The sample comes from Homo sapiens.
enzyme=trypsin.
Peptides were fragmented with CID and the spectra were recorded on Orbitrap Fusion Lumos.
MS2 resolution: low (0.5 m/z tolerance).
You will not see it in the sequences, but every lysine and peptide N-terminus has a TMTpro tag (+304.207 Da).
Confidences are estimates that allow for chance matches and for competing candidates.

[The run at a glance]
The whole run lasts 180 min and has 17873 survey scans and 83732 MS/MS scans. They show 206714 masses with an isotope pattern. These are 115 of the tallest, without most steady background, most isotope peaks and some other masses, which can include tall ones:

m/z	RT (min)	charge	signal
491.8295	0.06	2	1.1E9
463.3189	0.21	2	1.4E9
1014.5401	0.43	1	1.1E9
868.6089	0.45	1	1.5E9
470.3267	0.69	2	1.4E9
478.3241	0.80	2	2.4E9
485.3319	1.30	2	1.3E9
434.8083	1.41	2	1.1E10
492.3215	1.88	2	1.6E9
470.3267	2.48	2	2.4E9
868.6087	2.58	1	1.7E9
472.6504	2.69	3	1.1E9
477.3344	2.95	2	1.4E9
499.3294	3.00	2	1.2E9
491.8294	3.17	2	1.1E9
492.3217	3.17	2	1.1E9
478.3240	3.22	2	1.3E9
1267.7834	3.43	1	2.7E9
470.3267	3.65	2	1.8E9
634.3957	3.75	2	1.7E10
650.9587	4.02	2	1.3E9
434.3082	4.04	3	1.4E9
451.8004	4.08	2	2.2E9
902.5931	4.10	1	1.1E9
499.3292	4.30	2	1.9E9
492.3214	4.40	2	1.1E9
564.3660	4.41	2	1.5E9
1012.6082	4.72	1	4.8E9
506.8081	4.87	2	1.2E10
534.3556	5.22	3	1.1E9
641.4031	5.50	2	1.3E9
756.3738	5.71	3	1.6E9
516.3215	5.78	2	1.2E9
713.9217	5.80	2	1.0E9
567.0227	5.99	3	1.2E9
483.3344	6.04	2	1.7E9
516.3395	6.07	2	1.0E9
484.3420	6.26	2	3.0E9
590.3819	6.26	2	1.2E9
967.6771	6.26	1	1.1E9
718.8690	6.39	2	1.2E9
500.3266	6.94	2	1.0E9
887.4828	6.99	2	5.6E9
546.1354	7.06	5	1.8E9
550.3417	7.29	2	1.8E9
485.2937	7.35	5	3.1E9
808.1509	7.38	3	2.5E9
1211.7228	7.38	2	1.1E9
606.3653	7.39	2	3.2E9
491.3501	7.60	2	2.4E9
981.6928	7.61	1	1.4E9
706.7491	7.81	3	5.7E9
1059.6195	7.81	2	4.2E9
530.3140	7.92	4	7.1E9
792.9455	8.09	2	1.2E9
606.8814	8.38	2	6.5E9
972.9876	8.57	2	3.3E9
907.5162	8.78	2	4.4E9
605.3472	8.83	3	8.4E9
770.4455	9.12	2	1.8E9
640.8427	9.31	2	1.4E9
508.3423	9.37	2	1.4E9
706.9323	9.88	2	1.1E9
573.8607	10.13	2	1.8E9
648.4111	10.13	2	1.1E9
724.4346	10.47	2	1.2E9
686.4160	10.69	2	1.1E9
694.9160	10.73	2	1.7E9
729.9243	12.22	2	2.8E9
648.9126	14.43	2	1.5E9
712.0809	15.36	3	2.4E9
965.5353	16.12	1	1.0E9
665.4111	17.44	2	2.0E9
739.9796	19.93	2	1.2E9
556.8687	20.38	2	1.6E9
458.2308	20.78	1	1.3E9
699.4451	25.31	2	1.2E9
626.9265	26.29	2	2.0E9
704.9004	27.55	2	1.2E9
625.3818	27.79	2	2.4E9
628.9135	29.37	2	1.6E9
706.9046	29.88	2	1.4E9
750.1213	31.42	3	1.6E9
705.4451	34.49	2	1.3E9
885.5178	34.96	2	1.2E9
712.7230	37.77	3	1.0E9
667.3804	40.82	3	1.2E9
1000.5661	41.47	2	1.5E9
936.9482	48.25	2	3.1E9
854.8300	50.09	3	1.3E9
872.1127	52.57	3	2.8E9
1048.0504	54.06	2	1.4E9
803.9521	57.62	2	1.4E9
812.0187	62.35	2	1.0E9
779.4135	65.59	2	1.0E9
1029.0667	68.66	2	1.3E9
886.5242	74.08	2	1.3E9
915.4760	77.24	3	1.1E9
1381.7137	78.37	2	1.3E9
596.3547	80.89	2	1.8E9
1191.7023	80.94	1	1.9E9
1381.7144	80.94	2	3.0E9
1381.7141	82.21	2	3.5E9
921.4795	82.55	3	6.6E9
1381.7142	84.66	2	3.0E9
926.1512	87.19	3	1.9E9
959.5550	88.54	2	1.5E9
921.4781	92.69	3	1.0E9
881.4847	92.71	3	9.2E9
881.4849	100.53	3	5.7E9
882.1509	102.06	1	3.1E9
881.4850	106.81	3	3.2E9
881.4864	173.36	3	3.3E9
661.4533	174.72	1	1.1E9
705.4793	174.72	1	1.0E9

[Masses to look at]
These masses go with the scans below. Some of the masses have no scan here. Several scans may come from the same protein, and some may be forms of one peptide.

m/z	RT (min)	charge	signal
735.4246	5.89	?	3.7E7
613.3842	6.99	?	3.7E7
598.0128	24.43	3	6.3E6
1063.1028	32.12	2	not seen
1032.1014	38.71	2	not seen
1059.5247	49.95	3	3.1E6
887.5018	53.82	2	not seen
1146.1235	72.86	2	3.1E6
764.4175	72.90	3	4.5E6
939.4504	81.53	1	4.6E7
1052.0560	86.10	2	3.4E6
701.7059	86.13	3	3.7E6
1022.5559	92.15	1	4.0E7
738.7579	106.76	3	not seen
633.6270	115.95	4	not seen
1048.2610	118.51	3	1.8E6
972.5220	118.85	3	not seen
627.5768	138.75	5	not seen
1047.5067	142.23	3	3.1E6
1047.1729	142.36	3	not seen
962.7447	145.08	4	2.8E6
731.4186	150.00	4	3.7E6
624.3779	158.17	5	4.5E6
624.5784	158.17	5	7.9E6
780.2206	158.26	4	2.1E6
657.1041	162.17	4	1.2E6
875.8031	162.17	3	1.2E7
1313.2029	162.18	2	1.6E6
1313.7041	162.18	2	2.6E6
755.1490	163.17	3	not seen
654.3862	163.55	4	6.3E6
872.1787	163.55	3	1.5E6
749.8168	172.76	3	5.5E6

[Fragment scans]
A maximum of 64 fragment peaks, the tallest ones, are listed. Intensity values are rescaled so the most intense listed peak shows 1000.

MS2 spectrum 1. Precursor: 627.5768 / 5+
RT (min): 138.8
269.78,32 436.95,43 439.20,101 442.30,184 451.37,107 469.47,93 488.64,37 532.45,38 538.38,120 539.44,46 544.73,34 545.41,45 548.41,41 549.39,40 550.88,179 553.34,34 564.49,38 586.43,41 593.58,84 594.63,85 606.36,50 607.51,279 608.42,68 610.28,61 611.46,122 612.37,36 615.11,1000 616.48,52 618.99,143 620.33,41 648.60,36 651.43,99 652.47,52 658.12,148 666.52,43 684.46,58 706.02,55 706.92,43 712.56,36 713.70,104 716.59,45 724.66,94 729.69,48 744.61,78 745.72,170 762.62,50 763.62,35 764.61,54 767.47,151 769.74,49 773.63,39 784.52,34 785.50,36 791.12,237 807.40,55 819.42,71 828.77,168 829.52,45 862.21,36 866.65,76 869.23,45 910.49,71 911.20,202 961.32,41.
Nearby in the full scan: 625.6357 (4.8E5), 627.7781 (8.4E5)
Best hit: AKEYITPFIRPVM(+15.99)QALLHIIR
Estimated probability: 99%
Competing matches: none
From: Importin-7 (IPO7, O95373)
Identified fragments:
ion	m/z
b3^2	469.47
y4	538.38
y4 13C	539.44
b4^2	550.88
b5^2 or y15^3	607.51
y5	651.43
y5 13C	652.47
b6^2	658.12
b13^3	724.66
y6	764.61
b14^3	767.47
b15^3	791.12
b16^3	828.77
y14^2	862.21
y15^2	910.49

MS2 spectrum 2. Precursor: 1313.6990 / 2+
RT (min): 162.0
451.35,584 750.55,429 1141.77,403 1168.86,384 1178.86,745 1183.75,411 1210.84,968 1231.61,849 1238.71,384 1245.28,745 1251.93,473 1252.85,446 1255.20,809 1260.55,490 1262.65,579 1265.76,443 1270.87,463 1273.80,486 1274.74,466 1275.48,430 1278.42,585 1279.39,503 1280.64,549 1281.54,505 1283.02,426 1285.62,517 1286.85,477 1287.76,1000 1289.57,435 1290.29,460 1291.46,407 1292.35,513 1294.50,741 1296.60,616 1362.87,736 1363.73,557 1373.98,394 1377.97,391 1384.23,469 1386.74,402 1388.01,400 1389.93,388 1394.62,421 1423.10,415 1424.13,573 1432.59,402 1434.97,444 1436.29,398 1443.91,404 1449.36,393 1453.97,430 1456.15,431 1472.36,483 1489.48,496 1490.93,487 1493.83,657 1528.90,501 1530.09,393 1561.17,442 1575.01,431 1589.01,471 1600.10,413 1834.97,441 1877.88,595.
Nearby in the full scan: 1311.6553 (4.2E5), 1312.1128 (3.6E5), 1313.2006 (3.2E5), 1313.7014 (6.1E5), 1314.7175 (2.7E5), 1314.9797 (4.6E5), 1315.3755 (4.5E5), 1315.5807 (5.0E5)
Best hit: unidentified

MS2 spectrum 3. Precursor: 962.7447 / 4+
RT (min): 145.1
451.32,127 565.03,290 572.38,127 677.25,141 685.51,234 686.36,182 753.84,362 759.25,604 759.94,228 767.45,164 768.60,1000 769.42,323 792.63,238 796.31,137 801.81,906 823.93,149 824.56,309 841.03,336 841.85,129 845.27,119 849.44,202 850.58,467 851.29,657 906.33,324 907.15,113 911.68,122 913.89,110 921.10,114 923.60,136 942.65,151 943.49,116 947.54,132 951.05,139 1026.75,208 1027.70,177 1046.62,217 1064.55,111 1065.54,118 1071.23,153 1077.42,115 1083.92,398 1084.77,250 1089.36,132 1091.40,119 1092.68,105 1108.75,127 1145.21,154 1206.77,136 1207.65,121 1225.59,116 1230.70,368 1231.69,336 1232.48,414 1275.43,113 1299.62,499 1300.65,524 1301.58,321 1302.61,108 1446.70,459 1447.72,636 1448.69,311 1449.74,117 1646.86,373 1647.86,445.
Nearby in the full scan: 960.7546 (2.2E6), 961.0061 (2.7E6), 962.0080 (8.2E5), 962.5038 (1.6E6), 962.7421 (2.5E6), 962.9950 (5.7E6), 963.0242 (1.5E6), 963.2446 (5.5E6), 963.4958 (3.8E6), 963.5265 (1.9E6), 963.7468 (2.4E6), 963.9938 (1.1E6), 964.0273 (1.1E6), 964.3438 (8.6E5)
Best hit: IYKDQMEYMLQNHVFPLFSSELGYMR
Estimated probability: 98%
Competing matches: none
From: Importin-7 (IPO7, O95373)
Identified fragments:
ion	m/z
b4^2	565.03
b7^2	759.25
y6 or b13^3	768.60
b14^3	801.81
b15^3	850.58
b9^2	906.33
y8	942.65
y8 13C	943.49
b11^2	1026.75
y9	1089.36
b25^3	1225.59
b15^2	1275.43
y11	1299.62
y12	1446.70

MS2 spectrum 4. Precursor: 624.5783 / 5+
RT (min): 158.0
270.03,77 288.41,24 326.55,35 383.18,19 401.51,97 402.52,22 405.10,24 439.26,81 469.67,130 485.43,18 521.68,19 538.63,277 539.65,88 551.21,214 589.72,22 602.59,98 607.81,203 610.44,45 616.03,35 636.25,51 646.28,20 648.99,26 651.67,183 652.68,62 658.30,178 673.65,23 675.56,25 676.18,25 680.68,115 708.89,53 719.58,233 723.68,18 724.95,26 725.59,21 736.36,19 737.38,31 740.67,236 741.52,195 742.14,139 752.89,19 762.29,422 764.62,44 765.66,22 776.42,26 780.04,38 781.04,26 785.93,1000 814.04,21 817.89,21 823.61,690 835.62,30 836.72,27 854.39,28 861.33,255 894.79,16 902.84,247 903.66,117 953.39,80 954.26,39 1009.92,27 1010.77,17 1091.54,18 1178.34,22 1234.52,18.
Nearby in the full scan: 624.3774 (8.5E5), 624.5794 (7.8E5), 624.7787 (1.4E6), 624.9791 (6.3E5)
Relative to scan 1, the neutral mass is about 14.99 Da lighter. The peaks in common include that scan's b3^2, b4^2, b6^2, y4, y5 and y6. Moved by the same mass, divided by the ion's charge: scan 1's b13^3 to 719.58, b14^3 to 762.29, b15^3 to 785.93, b16^3 to 823.61.
Best hit: AKEYITPFIRPVMQ(+0.98)ALLHIIR
Estimated probability: 60%
Competing matches: AKEYITPFIRPVMQALLHIIR as its M+1 isotope (confidence 30%)
From: Importin-7 (IPO7, O95373)
Identified fragments, assuming the first:
ion	m/z
y4^2	270.03
y2	288.41
y5^2	326.55
y3	401.51
y3 13C	402.52
b2^2	405.10
b3^2	469.67
y4	538.63
y4 13C	539.65
b4^2	551.21
y15^3	602.59
b5^2	607.81
y5	651.67
y5 13C	652.68
b6^2	658.30
b13^3	719.58
b14^3	762.29
y6	764.62
y6 13C	765.66
b15^3	785.93
b16^3	823.61
y7	835.62
b17^3	861.33
b15^2	1178.34

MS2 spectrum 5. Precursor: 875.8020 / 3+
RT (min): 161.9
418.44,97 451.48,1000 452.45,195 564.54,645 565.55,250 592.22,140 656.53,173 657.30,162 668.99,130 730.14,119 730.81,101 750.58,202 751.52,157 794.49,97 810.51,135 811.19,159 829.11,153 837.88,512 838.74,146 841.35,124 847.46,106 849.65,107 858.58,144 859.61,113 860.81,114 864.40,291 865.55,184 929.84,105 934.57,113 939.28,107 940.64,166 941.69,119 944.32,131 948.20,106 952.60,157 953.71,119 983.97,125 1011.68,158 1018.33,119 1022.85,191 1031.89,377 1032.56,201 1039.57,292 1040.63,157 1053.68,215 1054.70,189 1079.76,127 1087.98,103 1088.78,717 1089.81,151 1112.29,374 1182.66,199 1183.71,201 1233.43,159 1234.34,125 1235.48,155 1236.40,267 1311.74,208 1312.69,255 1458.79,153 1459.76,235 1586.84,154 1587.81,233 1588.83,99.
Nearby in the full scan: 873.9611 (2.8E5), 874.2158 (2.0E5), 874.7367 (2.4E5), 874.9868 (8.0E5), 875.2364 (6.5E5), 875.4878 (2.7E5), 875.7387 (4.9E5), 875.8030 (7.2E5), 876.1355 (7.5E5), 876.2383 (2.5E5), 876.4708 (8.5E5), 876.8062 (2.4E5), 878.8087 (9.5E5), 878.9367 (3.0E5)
Best hit: LFLDFLEEFQSSDGEIK
Estimated probability: 99%
Competing matches: none
From: DNA replication licensing factor MCM6 (MCM6, Q14566)
Identified fragments:
ion	m/z
b1	418.44
y1	451.48
y1 13C	452.45
y2	564.54
b8^2	656.53
b9^2	730.14
y4	750.58
b11^2	837.88
y5-H2O	847.46
y6-H2O	934.57
b5	940.64
b5 13C	941.69
y6	952.60
y6 13C	953.71
b15^2	1031.89
y7	1039.57
y7 13C	1040.63
b6	1053.68
b16^2	1087.98
b7	1182.66
b8	1311.74
b9	1458.79
b10	1586.84

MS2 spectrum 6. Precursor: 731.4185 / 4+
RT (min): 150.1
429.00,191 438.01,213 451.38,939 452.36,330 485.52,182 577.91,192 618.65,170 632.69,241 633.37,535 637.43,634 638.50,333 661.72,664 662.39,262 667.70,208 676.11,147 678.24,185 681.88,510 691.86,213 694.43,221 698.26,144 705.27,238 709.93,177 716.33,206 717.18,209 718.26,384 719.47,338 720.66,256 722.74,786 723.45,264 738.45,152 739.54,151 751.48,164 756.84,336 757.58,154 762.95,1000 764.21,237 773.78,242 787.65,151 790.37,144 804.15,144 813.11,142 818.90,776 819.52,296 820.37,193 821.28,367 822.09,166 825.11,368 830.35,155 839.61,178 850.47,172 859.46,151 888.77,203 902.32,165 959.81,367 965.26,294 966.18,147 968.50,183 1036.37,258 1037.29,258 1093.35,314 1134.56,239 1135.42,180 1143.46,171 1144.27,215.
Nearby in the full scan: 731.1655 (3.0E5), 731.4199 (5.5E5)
Best hit: no reliable match

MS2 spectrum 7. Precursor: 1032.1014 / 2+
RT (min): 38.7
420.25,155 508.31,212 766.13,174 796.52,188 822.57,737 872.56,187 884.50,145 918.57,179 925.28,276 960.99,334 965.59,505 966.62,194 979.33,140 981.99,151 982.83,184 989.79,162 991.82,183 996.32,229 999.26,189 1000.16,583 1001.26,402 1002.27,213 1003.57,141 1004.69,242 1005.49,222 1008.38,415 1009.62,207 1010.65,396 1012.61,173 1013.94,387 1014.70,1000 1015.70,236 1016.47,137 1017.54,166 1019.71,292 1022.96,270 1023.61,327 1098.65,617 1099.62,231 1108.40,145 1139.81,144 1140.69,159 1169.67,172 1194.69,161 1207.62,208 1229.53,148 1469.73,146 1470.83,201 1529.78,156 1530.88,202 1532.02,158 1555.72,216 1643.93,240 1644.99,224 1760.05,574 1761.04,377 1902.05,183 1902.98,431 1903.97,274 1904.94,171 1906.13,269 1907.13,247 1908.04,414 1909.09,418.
Best hit: DIKPENLLLDER
Estimated probability: 99%
Competing matches: none
From: Serine/threonine-protein kinase Chk1 (CHEK1, O14757)
Identified fragments:
ion	m/z
b1	420.25
y10^2	766.13
y11^2	822.57
y7	872.56
b3	965.59
b3 13C	966.62
prec-H2O^2	1022.96
y9	1098.65
y9 13C	1099.62
y10	1530.88
y10 13C	1532.02
y11	1643.93
b10	1760.05
b10 13C	1761.04

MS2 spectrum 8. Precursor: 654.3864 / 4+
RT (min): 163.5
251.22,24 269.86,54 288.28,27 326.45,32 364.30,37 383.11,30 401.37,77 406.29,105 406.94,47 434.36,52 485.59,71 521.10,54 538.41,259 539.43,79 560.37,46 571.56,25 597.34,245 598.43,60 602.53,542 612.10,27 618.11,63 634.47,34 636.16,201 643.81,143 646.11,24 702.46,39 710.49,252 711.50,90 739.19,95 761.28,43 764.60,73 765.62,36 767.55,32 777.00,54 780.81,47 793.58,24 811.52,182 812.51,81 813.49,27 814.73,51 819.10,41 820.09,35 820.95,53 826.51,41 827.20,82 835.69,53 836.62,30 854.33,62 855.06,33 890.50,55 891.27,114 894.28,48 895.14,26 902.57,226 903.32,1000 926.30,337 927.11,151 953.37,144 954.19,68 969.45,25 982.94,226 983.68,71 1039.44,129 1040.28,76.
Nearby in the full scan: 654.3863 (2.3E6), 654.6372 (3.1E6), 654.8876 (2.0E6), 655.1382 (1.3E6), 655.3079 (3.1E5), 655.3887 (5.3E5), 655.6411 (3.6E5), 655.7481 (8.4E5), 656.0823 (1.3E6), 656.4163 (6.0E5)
Best hit: EYITPFIRPVMQALLHIIR
Estimated probability: 99%
Competing matches: none
From: Importin-7 (IPO7, O95373)
Identified fragments:
ion	m/z
y2	288.28
y3	401.37
a1	406.29
b1	434.36
y4	538.41
y4 13C	539.43
b2 or y10^2	597.34
y15^3	602.53
y5-NH3	634.47
y16^3	636.16
y11^2	646.11
b3	710.49
b16^3	739.19
y6	764.60
y6 13C	765.62
b4-H2O	793.58
b4	811.52
b4 13C	812.51
b11^2	826.51
y7	835.69
y7 13C	836.62
y15^2	902.57
b13^2	926.30
y16^2	953.37
b14^2	982.94
b15^2	1039.44

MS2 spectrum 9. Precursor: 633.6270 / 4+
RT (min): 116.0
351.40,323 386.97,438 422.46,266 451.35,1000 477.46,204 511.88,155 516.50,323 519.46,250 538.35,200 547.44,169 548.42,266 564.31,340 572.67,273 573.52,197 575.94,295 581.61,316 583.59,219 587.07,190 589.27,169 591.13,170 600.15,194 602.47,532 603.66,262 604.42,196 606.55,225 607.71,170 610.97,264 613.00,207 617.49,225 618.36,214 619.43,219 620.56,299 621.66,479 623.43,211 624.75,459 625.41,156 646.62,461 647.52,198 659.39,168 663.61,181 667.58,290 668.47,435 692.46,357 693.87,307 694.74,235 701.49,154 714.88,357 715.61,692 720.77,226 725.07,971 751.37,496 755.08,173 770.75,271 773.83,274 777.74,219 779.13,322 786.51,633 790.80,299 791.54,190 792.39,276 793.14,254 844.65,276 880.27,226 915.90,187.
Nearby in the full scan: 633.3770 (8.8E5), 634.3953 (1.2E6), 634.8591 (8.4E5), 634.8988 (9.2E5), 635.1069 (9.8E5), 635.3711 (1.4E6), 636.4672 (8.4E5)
Best hit: SPLVAAMQHFLPVLKDR as its M+1 isotope
Estimated probability: 95%
Competing matches: none
From: Importin-7 (IPO7, O95373)
Identified fragments:
ion	m/z
y6^2	516.50
b3	602.47
b3 13C	603.66
b9^2	620.56
y8^2	646.62
b10^2	693.87
b4	701.49
y9^2	714.88
y10^2	779.13
b16^3	786.51
y11^2	844.65
y12^2	880.27

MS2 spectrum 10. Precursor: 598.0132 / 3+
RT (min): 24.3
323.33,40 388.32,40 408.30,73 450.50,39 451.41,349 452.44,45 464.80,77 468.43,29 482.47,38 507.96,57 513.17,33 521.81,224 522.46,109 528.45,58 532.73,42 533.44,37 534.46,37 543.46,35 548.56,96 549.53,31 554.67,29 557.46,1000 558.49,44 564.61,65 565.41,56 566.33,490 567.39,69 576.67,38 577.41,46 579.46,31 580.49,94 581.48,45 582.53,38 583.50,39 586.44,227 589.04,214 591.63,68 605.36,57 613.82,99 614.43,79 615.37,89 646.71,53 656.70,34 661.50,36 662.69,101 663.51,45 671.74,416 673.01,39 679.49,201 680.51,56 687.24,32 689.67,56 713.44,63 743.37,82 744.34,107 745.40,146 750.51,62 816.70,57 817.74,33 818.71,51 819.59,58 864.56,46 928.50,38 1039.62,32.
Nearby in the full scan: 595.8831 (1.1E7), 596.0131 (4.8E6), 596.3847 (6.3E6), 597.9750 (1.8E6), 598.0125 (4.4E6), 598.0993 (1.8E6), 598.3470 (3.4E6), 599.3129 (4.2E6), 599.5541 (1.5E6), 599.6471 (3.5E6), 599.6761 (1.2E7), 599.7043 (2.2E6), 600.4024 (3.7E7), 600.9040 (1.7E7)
Best hit: HLMELNALDK
Estimated probability: 99%
Competing matches: none
From: ATP-dependent DNA/RNA helicase DHX36 (DHX36, Q9H2U1)
Identified fragments:
ion	m/z
y1	451.41
y1 13C	452.44
b6^2	521.81
b7-H2O^2 or y2-H2O	548.56
b7^2	557.46
y2	566.33
y2 13C	567.39
b8^2	613.82
y3-H2O	661.50
b9^2	671.74
y3	679.49
y3 13C	680.51
y4	750.51
y5	864.56
b5	928.50

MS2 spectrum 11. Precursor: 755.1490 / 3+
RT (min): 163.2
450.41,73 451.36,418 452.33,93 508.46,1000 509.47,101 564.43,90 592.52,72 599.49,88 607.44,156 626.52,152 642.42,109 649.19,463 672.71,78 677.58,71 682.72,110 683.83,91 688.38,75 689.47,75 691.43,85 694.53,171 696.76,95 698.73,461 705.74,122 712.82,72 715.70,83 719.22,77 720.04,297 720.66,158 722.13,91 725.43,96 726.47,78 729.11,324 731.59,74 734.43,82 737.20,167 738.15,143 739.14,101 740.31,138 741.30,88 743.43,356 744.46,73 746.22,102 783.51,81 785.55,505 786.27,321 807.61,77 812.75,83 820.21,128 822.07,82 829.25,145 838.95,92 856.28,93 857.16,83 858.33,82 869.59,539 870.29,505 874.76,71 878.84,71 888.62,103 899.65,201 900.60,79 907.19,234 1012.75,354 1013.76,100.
Best hit: AILLAILPM(+15.99)SLLSVGK
Estimated probability: 99%
Competing matches: none
From: Dolichyl pyrophosphate Glc1Man9GlcNAc2 alpha-1,3-glucosyltransferase (ALG8, Q9BVK2)
Identified fragments:
ion	m/z
y1	451.36
y1 13C	452.33
y2	508.46
y2 13C	509.47
y3	607.44
y9^2	626.52
y4	694.53
b11-H2O^2	720.04
b11^2	729.11
b12^2	785.55
y5	807.61
b13-H2O^2	820.21
b13^2	829.25
b14-H2O^2	869.59
b6	899.65
b6 13C	900.60
b15^2	907.19
b7	1012.75
b7 13C	1013.76

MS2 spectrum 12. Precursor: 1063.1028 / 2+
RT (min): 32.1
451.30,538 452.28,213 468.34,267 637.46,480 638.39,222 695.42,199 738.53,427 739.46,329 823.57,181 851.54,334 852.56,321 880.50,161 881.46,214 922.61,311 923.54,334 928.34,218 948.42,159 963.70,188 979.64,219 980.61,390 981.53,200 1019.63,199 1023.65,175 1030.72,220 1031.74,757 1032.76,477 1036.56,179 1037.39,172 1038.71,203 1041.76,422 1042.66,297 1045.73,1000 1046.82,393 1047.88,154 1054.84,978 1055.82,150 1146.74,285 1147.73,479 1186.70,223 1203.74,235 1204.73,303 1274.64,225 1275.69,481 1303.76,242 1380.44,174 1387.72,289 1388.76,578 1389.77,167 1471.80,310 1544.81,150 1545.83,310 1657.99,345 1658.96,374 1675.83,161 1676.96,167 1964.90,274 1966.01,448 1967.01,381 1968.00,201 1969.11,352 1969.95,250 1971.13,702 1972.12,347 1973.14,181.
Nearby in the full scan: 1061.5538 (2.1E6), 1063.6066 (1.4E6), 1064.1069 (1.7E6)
Best hit: YINQGVSHALTWK
Estimated probability: 99%
Competing matches: none
From: Importin-7 (IPO7, O95373)
Identified fragments:
ion	m/z
y1	451.30
y1 13C	452.28
b1	468.34
y2	637.46
y2 13C	638.39
b3	695.42
y3	738.53
b4	823.57
y4	851.54
b5	880.50
y5	922.61
b6	979.64
y7	1146.74
b8-NH3	1186.70
b8	1203.74
b9	1274.64
b10	1387.72
b11-NH3	1471.80
y11	1544.81
y12	1657.99
y12 13C	1658.96

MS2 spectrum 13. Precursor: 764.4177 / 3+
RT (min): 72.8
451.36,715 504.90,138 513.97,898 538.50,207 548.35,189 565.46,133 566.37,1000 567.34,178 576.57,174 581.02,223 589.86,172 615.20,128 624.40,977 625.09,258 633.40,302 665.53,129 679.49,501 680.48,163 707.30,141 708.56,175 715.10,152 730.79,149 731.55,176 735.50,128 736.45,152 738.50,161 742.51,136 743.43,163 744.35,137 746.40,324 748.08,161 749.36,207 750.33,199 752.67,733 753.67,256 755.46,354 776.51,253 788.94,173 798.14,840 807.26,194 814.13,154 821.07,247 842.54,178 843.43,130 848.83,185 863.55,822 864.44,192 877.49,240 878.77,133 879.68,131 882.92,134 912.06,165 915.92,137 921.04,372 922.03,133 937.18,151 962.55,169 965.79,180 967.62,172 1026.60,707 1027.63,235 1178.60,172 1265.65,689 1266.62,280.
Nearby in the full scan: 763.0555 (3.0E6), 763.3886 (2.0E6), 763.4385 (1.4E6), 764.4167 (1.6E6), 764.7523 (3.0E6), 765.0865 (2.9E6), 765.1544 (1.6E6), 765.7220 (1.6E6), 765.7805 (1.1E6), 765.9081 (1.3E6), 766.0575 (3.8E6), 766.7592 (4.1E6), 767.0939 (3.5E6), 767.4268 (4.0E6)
Best hit: TGLSLWDTSPSYIDK
Estimated probability: 99%
Competing matches: none
From: Serine/threonine-protein kinase Chk1 (CHEK1, O14757)
Identified fragments:
ion	m/z
y1	451.36
y6^2	513.97
y2	566.37
y2 13C	567.34
b8-H2O^2	581.02
b8^2	589.86
b9-H2O^2	624.40
b9^2	633.40
y9^2	665.53
y3	679.49
y3 13C	680.48
b5	776.51
b12-H2O^2	798.14
y4	842.54
b13^2	863.55
b14-H2O^2	912.06
b14^2	921.04
b6	962.55
y6	1026.60
y6 13C	1027.63
b8	1178.60
b9	1265.65
b9 13C	1266.62

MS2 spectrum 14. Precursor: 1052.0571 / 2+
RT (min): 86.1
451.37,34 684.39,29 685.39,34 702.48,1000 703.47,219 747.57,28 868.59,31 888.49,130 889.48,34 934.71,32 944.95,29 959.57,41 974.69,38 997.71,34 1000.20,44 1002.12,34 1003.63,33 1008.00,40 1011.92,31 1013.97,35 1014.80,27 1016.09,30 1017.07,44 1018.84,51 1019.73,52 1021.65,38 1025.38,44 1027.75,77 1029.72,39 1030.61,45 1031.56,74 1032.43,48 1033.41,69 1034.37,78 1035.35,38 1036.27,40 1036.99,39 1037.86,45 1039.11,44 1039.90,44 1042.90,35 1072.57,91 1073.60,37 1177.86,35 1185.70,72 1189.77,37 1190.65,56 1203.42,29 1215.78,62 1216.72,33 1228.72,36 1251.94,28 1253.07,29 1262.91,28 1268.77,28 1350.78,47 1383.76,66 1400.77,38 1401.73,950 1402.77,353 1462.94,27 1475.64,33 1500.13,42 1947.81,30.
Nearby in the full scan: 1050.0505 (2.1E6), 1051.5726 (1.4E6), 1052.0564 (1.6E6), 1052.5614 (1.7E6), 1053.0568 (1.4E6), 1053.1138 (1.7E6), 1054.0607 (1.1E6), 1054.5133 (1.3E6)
Best hit: GTYFDAIITDPPYGIR
Estimated probability: 90%
Competing matches: none
From: tRNA (guanine(10)-N(2))-methyltransferase TRMT11 (TRMT11, Q7Z4G4)
Identified fragments:
ion	m/z
y6-H2O	684.39
y6-NH3	685.39
y6	702.48
y6 13C	703.47
b5	888.49
b5 13C	889.48
b6	959.57
y9	1031.56
y9 13C	1032.43
b7	1072.57
b7 13C	1073.60
b8	1185.70
y11	1215.78
y11 13C	1216.72
b9-H2O	1268.77
b10-H2O	1383.76
b10	1401.73
b10 13C	1402.77

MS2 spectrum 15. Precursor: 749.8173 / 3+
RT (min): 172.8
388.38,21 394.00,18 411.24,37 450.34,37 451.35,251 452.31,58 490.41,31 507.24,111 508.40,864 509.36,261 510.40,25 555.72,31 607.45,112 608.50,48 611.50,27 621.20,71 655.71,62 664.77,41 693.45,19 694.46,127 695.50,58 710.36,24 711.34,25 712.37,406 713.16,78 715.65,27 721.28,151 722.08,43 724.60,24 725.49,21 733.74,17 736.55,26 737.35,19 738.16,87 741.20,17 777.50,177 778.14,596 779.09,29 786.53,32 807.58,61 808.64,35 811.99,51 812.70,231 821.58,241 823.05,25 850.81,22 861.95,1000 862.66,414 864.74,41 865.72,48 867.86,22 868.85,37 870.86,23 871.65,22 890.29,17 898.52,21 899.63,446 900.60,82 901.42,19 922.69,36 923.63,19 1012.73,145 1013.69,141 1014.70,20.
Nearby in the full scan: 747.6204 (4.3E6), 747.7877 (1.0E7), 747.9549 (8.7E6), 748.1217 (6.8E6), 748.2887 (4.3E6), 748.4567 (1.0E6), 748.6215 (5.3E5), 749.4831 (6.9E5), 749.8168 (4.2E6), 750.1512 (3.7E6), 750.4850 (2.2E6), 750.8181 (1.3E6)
Relative to scan 11, the neutral mass is about 16.00 Da lighter. Shared peaks include scan 11's b6, b7, y1, y2, y3, y4 and y5. Moved by the same mass, divided by the ion's charge: that scan's b11^2 to 721.28, b12^2 to 777.50.
Best hit: AILLAILPMSLLSVGK
Estimated probability: 99%
Competing matches: none
From: Dolichyl pyrophosphate Glc1Man9GlcNAc2 alpha-1,3-glucosyltransferase (ALG8, Q9BVK2)
Identified fragments:
ion	m/z
y1	451.35
y1 13C	452.31
y2	508.40
y2 13C	509.36
y3	607.45
y3 13C	608.50
y4	694.46
y4 13C	695.50
b4	715.65
b11^2	721.28
b12^2	777.50
b5	786.53
y5	807.58
y5 13C	808.64
b6	899.63
b6 13C	900.60
b7	1012.73

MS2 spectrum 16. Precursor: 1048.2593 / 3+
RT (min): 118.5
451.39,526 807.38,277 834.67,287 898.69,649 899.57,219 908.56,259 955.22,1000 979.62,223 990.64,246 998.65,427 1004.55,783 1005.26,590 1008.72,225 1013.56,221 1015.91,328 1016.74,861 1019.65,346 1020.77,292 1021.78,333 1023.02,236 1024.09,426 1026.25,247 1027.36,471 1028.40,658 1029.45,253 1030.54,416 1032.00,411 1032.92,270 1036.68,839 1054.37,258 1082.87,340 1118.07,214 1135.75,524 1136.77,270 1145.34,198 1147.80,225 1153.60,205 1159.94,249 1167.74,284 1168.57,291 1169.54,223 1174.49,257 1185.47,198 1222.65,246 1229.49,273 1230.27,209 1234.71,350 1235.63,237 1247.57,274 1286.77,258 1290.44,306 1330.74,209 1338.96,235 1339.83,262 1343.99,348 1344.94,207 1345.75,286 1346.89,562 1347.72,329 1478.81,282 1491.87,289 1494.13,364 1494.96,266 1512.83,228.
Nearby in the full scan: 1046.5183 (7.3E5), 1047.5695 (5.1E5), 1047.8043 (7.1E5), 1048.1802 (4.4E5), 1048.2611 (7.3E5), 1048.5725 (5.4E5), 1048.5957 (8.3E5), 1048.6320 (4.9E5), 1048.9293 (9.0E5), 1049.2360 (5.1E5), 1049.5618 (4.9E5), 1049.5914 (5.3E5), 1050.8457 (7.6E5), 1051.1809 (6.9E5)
Best hit: VLQQEAEIDSIHQLVVGATENIK
Estimated probability: 99%
Competing matches: none
From: Syntaxin-18 (STX18, Q9P2W9)
Identified fragments:
ion	m/z
y1	451.39
y12^2 or y4	807.38
b12^2	834.67
b13^2	898.69
y5	908.56
b14^2	955.22
y6	979.62
b15^2	1004.55
y7-NH3	1019.65
y7	1036.68
b16^2	1054.37
b17^2	1082.87
b18^2	1118.07
y8	1135.75
y8 13C	1136.77
b19-H2O^2	1159.94
b19^2	1168.57
y9	1234.71
y9 13C	1235.63
b21^2	1290.44
b9	1330.74
b22^2	1346.89

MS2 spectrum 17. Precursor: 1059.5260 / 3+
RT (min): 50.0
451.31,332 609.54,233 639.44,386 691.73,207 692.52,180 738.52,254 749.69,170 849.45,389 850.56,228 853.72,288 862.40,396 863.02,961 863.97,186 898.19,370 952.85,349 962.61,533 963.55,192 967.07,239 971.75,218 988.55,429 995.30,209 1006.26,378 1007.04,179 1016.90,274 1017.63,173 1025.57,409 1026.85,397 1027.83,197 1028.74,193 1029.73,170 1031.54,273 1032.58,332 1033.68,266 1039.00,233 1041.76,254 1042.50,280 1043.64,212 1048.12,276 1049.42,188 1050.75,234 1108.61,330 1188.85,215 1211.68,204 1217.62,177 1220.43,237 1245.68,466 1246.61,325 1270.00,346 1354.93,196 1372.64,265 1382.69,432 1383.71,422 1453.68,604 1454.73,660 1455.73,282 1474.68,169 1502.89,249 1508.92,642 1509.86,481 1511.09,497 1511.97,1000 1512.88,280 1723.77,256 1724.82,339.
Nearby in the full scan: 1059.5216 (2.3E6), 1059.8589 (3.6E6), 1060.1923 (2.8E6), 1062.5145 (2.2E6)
Best hit: ESEAQISWFAPEDHGYGTEVSTK
Estimated probability: 99%
Competing matches: none
From: ATP-dependent DNA/RNA helicase DHX36 (DHX36, Q9H2U1)
Identified fragments:
ion	m/z
y1	451.31
y3	639.44
y4	738.52
y11^2	749.69
b5	849.45
b5 13C	850.56
y13^2	862.40
y14^2 or b13^2	898.19
b6	962.61
b6 13C	963.55
y15^2	971.75
b15^2	995.30
y7	1025.57
b7-H2O	1031.54
b7	1049.42
b8-H2O	1217.62
b19^2 or y19-NH3^2	1220.43
y9	1245.68
y9 13C	1246.61
b20^2	1270.00
y22^2	1372.64
y10 or b9	1382.69
b10	1453.68
b10 13C	1454.73
y13	1723.77
y13 13C	1724.82

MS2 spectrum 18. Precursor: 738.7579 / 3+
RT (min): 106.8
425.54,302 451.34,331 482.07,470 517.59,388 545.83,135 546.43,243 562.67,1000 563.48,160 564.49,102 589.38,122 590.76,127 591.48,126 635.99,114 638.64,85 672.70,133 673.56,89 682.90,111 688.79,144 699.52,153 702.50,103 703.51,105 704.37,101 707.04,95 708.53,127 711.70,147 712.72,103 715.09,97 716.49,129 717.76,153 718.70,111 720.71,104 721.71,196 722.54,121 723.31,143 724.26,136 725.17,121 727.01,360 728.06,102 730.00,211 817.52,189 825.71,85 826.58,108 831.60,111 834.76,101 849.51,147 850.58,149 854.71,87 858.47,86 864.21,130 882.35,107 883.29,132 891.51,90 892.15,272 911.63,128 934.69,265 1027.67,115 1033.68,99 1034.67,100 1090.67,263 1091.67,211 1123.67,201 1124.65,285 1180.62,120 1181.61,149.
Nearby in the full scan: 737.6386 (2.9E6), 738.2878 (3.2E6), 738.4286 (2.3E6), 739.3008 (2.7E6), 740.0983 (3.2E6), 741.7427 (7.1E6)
Best hit: no reliable match

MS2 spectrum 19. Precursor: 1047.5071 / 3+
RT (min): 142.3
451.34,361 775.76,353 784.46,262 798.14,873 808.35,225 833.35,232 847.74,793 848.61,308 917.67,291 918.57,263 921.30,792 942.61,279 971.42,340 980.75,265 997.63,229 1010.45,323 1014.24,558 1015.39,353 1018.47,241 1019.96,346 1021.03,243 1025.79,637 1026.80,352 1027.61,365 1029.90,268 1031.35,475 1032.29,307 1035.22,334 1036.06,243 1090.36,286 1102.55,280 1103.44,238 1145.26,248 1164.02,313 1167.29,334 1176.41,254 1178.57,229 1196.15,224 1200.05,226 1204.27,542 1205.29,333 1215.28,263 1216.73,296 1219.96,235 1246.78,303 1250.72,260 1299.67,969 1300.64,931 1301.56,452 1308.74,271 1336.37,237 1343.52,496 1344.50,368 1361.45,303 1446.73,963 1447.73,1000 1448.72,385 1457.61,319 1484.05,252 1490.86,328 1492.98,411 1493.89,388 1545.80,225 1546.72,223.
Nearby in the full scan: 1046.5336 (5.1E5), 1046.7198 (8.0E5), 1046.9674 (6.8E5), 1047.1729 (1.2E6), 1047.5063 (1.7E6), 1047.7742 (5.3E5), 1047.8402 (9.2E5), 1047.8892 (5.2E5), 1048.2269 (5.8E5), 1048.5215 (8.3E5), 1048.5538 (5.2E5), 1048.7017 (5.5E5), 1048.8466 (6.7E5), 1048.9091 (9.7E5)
Best hit: DQMEYMLQNHVFPLFSSELGYMR as its M+1 isotope
Estimated probability: 90%
Competing matches: DQMEYMLQN(+0.98)HVFPLFSSELGYMR (confidence 5%)
From: Importin-7 (IPO7, O95373)
Identified fragments, assuming the first:
ion	m/z
b10^2	798.14
b4	808.35
b11^2	847.74
b12^2	921.30
y8	942.61
b5	971.42
y17^2	1019.96
b6	1102.55
b6 13C	1103.44
y11	1299.67
y11 13C	1300.64
b20^2	1336.37
b8	1343.52
b8 13C	1344.50
y12	1446.73
y12 13C	1447.73
b9	1457.61
y13	1545.80
y13 13C	1546.72

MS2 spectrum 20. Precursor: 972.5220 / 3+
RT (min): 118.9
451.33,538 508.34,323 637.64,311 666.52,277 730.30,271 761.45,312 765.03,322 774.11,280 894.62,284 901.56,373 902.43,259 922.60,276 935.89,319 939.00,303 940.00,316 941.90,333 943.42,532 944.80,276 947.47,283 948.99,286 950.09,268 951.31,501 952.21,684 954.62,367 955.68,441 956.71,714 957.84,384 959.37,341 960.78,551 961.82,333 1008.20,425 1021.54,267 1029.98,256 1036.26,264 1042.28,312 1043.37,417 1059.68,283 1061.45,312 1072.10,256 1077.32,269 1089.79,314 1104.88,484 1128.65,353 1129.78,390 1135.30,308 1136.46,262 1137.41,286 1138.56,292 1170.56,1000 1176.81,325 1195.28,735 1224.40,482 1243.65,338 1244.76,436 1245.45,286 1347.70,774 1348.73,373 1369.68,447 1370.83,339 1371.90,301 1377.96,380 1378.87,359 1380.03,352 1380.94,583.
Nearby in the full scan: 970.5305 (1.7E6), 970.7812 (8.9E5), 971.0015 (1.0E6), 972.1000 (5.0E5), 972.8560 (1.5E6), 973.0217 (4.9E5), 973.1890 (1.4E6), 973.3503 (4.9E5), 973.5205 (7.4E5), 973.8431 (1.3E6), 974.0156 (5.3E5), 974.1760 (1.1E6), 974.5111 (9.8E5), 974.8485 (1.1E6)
Best hit: SIFELWGHGQSPEELYSSLK
Estimated probability: 98%
Competing matches: none
From: tRNA (guanine(10)-N(2))-methyltransferase TRMT11 (TRMT11, Q7Z4G4)
Identified fragments:
ion	m/z
y1	451.33
b9^2	666.52
b10^2	730.30
b11^2	774.11
b5	894.62
y5	901.56
y5 13C	902.43
b15^2	1008.20
b16^2	1089.79
b7	1137.41
b18^2	1176.81
y9	1369.68
y9 13C	1370.83

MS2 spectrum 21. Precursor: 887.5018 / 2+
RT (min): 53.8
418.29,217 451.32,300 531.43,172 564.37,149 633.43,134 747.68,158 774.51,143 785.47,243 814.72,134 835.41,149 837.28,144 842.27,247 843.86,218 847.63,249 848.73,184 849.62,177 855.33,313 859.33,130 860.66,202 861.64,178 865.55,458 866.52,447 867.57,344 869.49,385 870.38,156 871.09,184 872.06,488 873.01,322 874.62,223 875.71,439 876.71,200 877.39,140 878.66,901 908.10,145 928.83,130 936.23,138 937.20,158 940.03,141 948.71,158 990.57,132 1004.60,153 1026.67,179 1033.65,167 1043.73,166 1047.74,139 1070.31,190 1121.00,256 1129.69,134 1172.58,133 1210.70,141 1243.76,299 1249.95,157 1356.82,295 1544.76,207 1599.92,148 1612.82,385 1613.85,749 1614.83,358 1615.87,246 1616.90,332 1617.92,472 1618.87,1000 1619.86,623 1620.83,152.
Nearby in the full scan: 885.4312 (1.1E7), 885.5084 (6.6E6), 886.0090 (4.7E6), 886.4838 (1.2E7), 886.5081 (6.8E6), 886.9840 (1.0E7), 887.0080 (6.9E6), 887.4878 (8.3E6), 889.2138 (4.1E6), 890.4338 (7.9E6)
Best hit: LLAEEEQQLLQR
Estimated probability: 80%
Competing matches: none
From: E3 ubiquitin-protein ligase TRIM11 (TRIM11, Q96F44), if the peptide is right
Identified fragments:
ion	m/z
b1	418.29
b2	531.43
y6	785.47
b5	860.66
prec-H2O^2	878.66
y8-NH3	1026.67
y8	1043.73
y9	1172.58
y10	1243.76
y11	1356.82
b11	1599.92

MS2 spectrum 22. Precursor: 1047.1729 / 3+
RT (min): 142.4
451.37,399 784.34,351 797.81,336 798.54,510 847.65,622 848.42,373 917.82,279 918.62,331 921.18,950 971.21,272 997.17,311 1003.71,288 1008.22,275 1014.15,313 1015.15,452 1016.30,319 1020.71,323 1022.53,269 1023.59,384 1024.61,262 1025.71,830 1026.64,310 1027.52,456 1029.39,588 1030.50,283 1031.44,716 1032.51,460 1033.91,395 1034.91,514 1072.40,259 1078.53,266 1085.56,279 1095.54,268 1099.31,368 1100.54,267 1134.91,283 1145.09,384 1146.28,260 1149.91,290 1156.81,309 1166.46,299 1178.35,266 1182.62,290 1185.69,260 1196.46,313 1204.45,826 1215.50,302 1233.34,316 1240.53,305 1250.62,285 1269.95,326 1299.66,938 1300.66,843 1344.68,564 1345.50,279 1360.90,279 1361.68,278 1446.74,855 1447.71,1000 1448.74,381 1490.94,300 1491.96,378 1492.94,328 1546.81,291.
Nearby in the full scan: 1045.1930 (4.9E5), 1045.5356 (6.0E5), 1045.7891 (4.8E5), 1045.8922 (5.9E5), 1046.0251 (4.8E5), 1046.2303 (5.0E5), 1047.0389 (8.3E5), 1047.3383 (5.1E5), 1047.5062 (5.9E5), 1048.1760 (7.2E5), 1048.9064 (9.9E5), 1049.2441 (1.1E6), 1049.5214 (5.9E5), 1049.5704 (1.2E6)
Against scan 3, the neutral mass is about 708.45 Da lighter. Shared peaks include scan 3's y11 and y12. Shifted by that mass, divided by the ion's charge: that scan's b15^2 to 921.18 (b12^2 here).
Best hit: DQMEYMLQNHVFPLFSSELGYMR
Estimated probability: 90%
Competing matches: none
From: Importin-7 (IPO7, O95373)
Identified fragments:
ion	m/z
b10^2	797.81
b11^2	847.65
b12^2	921.18
b5	971.21
y9-NH3	1072.40
y19^2	1166.46
y10-NH3	1185.69
b7	1215.50
y11	1299.66
y11 13C	1300.66
y22^2	1360.90
y12	1446.74

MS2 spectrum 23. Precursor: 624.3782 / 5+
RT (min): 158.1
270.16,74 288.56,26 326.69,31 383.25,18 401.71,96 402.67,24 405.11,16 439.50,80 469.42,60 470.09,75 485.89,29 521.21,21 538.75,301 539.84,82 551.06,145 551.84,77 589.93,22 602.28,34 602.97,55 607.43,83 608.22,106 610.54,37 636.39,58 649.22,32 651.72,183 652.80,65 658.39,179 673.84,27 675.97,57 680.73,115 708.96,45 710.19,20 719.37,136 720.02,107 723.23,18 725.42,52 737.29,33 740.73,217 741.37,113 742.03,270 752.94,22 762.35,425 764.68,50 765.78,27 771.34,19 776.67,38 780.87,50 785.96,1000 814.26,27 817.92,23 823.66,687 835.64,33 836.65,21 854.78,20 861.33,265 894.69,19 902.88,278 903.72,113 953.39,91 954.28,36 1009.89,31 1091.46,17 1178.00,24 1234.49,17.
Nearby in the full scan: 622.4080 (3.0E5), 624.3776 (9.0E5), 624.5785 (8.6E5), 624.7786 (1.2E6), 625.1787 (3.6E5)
Relative to scan 1, the neutral mass is about 15.99 Da lighter. Recurring here: that scan's b4^2, b6^2, y4, y5 and y6. Shifted by that mass, divided by the ion's charge: that scan's b13^3 to 719.37, y15^2 to 902.88.
Best hit: AKEYITPFIRPVMQALLHIIR
Estimated probability: 99%
Competing matches: none
From: Importin-7 (IPO7, O95373)
Identified fragments:
ion	m/z
y4^2	270.16
y2	288.56
y5^2	326.69
y3	401.71
y3 13C	402.67
y4	538.75
y4 13C	539.84
b4^2	551.06
y5	651.72
y5 13C	652.80
b6^2	658.39
b13^3	719.37
y6	764.68
y6 13C	765.78
b17^3	861.33
y15^2	902.88
y16^2	953.39
y17^2	1009.89
b15^2	1178.00

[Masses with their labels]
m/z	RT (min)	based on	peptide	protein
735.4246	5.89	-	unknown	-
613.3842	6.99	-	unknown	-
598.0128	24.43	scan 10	HLMELNALDK	DHX36
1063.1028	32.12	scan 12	YINQGVSHALTWK	IPO7
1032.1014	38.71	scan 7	DIKPENLLLDER	CHEK1
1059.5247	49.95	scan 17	ESEAQISWFAPEDHGYGTEVSTK	DHX36
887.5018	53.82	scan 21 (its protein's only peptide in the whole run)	LLAEEEQQLLQR (uncertain)	TRIM11, if the peptide is right (rests on one peptide)
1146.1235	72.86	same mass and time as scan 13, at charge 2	TGLSLWDTSPSYIDK	CHEK1
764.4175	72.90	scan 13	TGLSLWDTSPSYIDK	CHEK1
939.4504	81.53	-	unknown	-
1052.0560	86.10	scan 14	GTYFDAIITDPPYGIR	TRMT11
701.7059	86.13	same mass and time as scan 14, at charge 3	GTYFDAIITDPPYGIR	TRMT11
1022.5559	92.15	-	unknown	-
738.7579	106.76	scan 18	unknown	-
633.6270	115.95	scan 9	SPLVAAMQHFLPVLKDR as its M+1 isotope	IPO7
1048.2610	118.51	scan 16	VLQQEAEIDSIHQLVVGATENIK	STX18
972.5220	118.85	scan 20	SIFELWGHGQSPEELYSSLK	TRMT11
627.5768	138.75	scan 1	AKEYITPFIRPVM(+15.99)QALLHIIR	IPO7
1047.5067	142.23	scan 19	DQMEYMLQNHVFPLFSSELGYMR as its M+1 isotope	IPO7
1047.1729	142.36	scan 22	DQMEYMLQNHVFPLFSSELGYMR	IPO7
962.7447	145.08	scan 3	IYKDQMEYMLQNHVFPLFSSELGYMR	IPO7
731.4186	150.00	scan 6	unknown	-
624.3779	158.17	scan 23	AKEYITPFIRPVMQALLHIIR	IPO7
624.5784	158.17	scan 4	AKEYITPFIRPVMQ(+0.98)ALLHIIR (uncertain)	IPO7
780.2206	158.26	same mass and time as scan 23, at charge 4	AKEYITPFIRPVMQALLHIIR	IPO7
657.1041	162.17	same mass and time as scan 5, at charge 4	LFLDFLEEFQSSDGEIK	MCM6
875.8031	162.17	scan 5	LFLDFLEEFQSSDGEIK	MCM6
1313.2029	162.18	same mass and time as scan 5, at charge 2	LFLDFLEEFQSSDGEIK	MCM6
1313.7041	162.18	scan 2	unknown	-
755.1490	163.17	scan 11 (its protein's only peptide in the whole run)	AILLAILPM(+15.99)SLLSVGK	ALG8 (rests on one peptide)
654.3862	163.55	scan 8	EYITPFIRPVMQALLHIIR	IPO7
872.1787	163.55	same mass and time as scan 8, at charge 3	EYITPFIRPVMQALLHIIR	IPO7
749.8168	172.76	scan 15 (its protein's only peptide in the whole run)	AILLAILPMSLLSVGK	ALG8 (rests on one peptide)

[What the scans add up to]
- Scans 1, 3, 4, 8, 9, 12, 19, 22 and 23: 6 peptides of Importin-7 (IPO7, O95373). These scans cover residues 168-184, 328-340, 448-473 and 531-551 of its 1038 residues.
- Scans 7 and 13: 2 peptides of Serine/threonine-protein kinase Chk1 (CHEK1, O14757). These scans cover residues 130-141 and 323-337 of its 476 residues.
- Scans 10 and 17: 2 peptides of ATP-dependent DNA/RNA helicase DHX36 (DHX36, Q9H2U1). These scans cover residues 109-131 and 673-682 of its 1008 residues.
- Scans 14 and 20: 2 peptides of tRNA (guanine(10)-N(2))-methyltransferase TRMT11 (TRMT11, Q7Z4G4). These scans cover residues 72-91 and 299-314 of its 463 residues.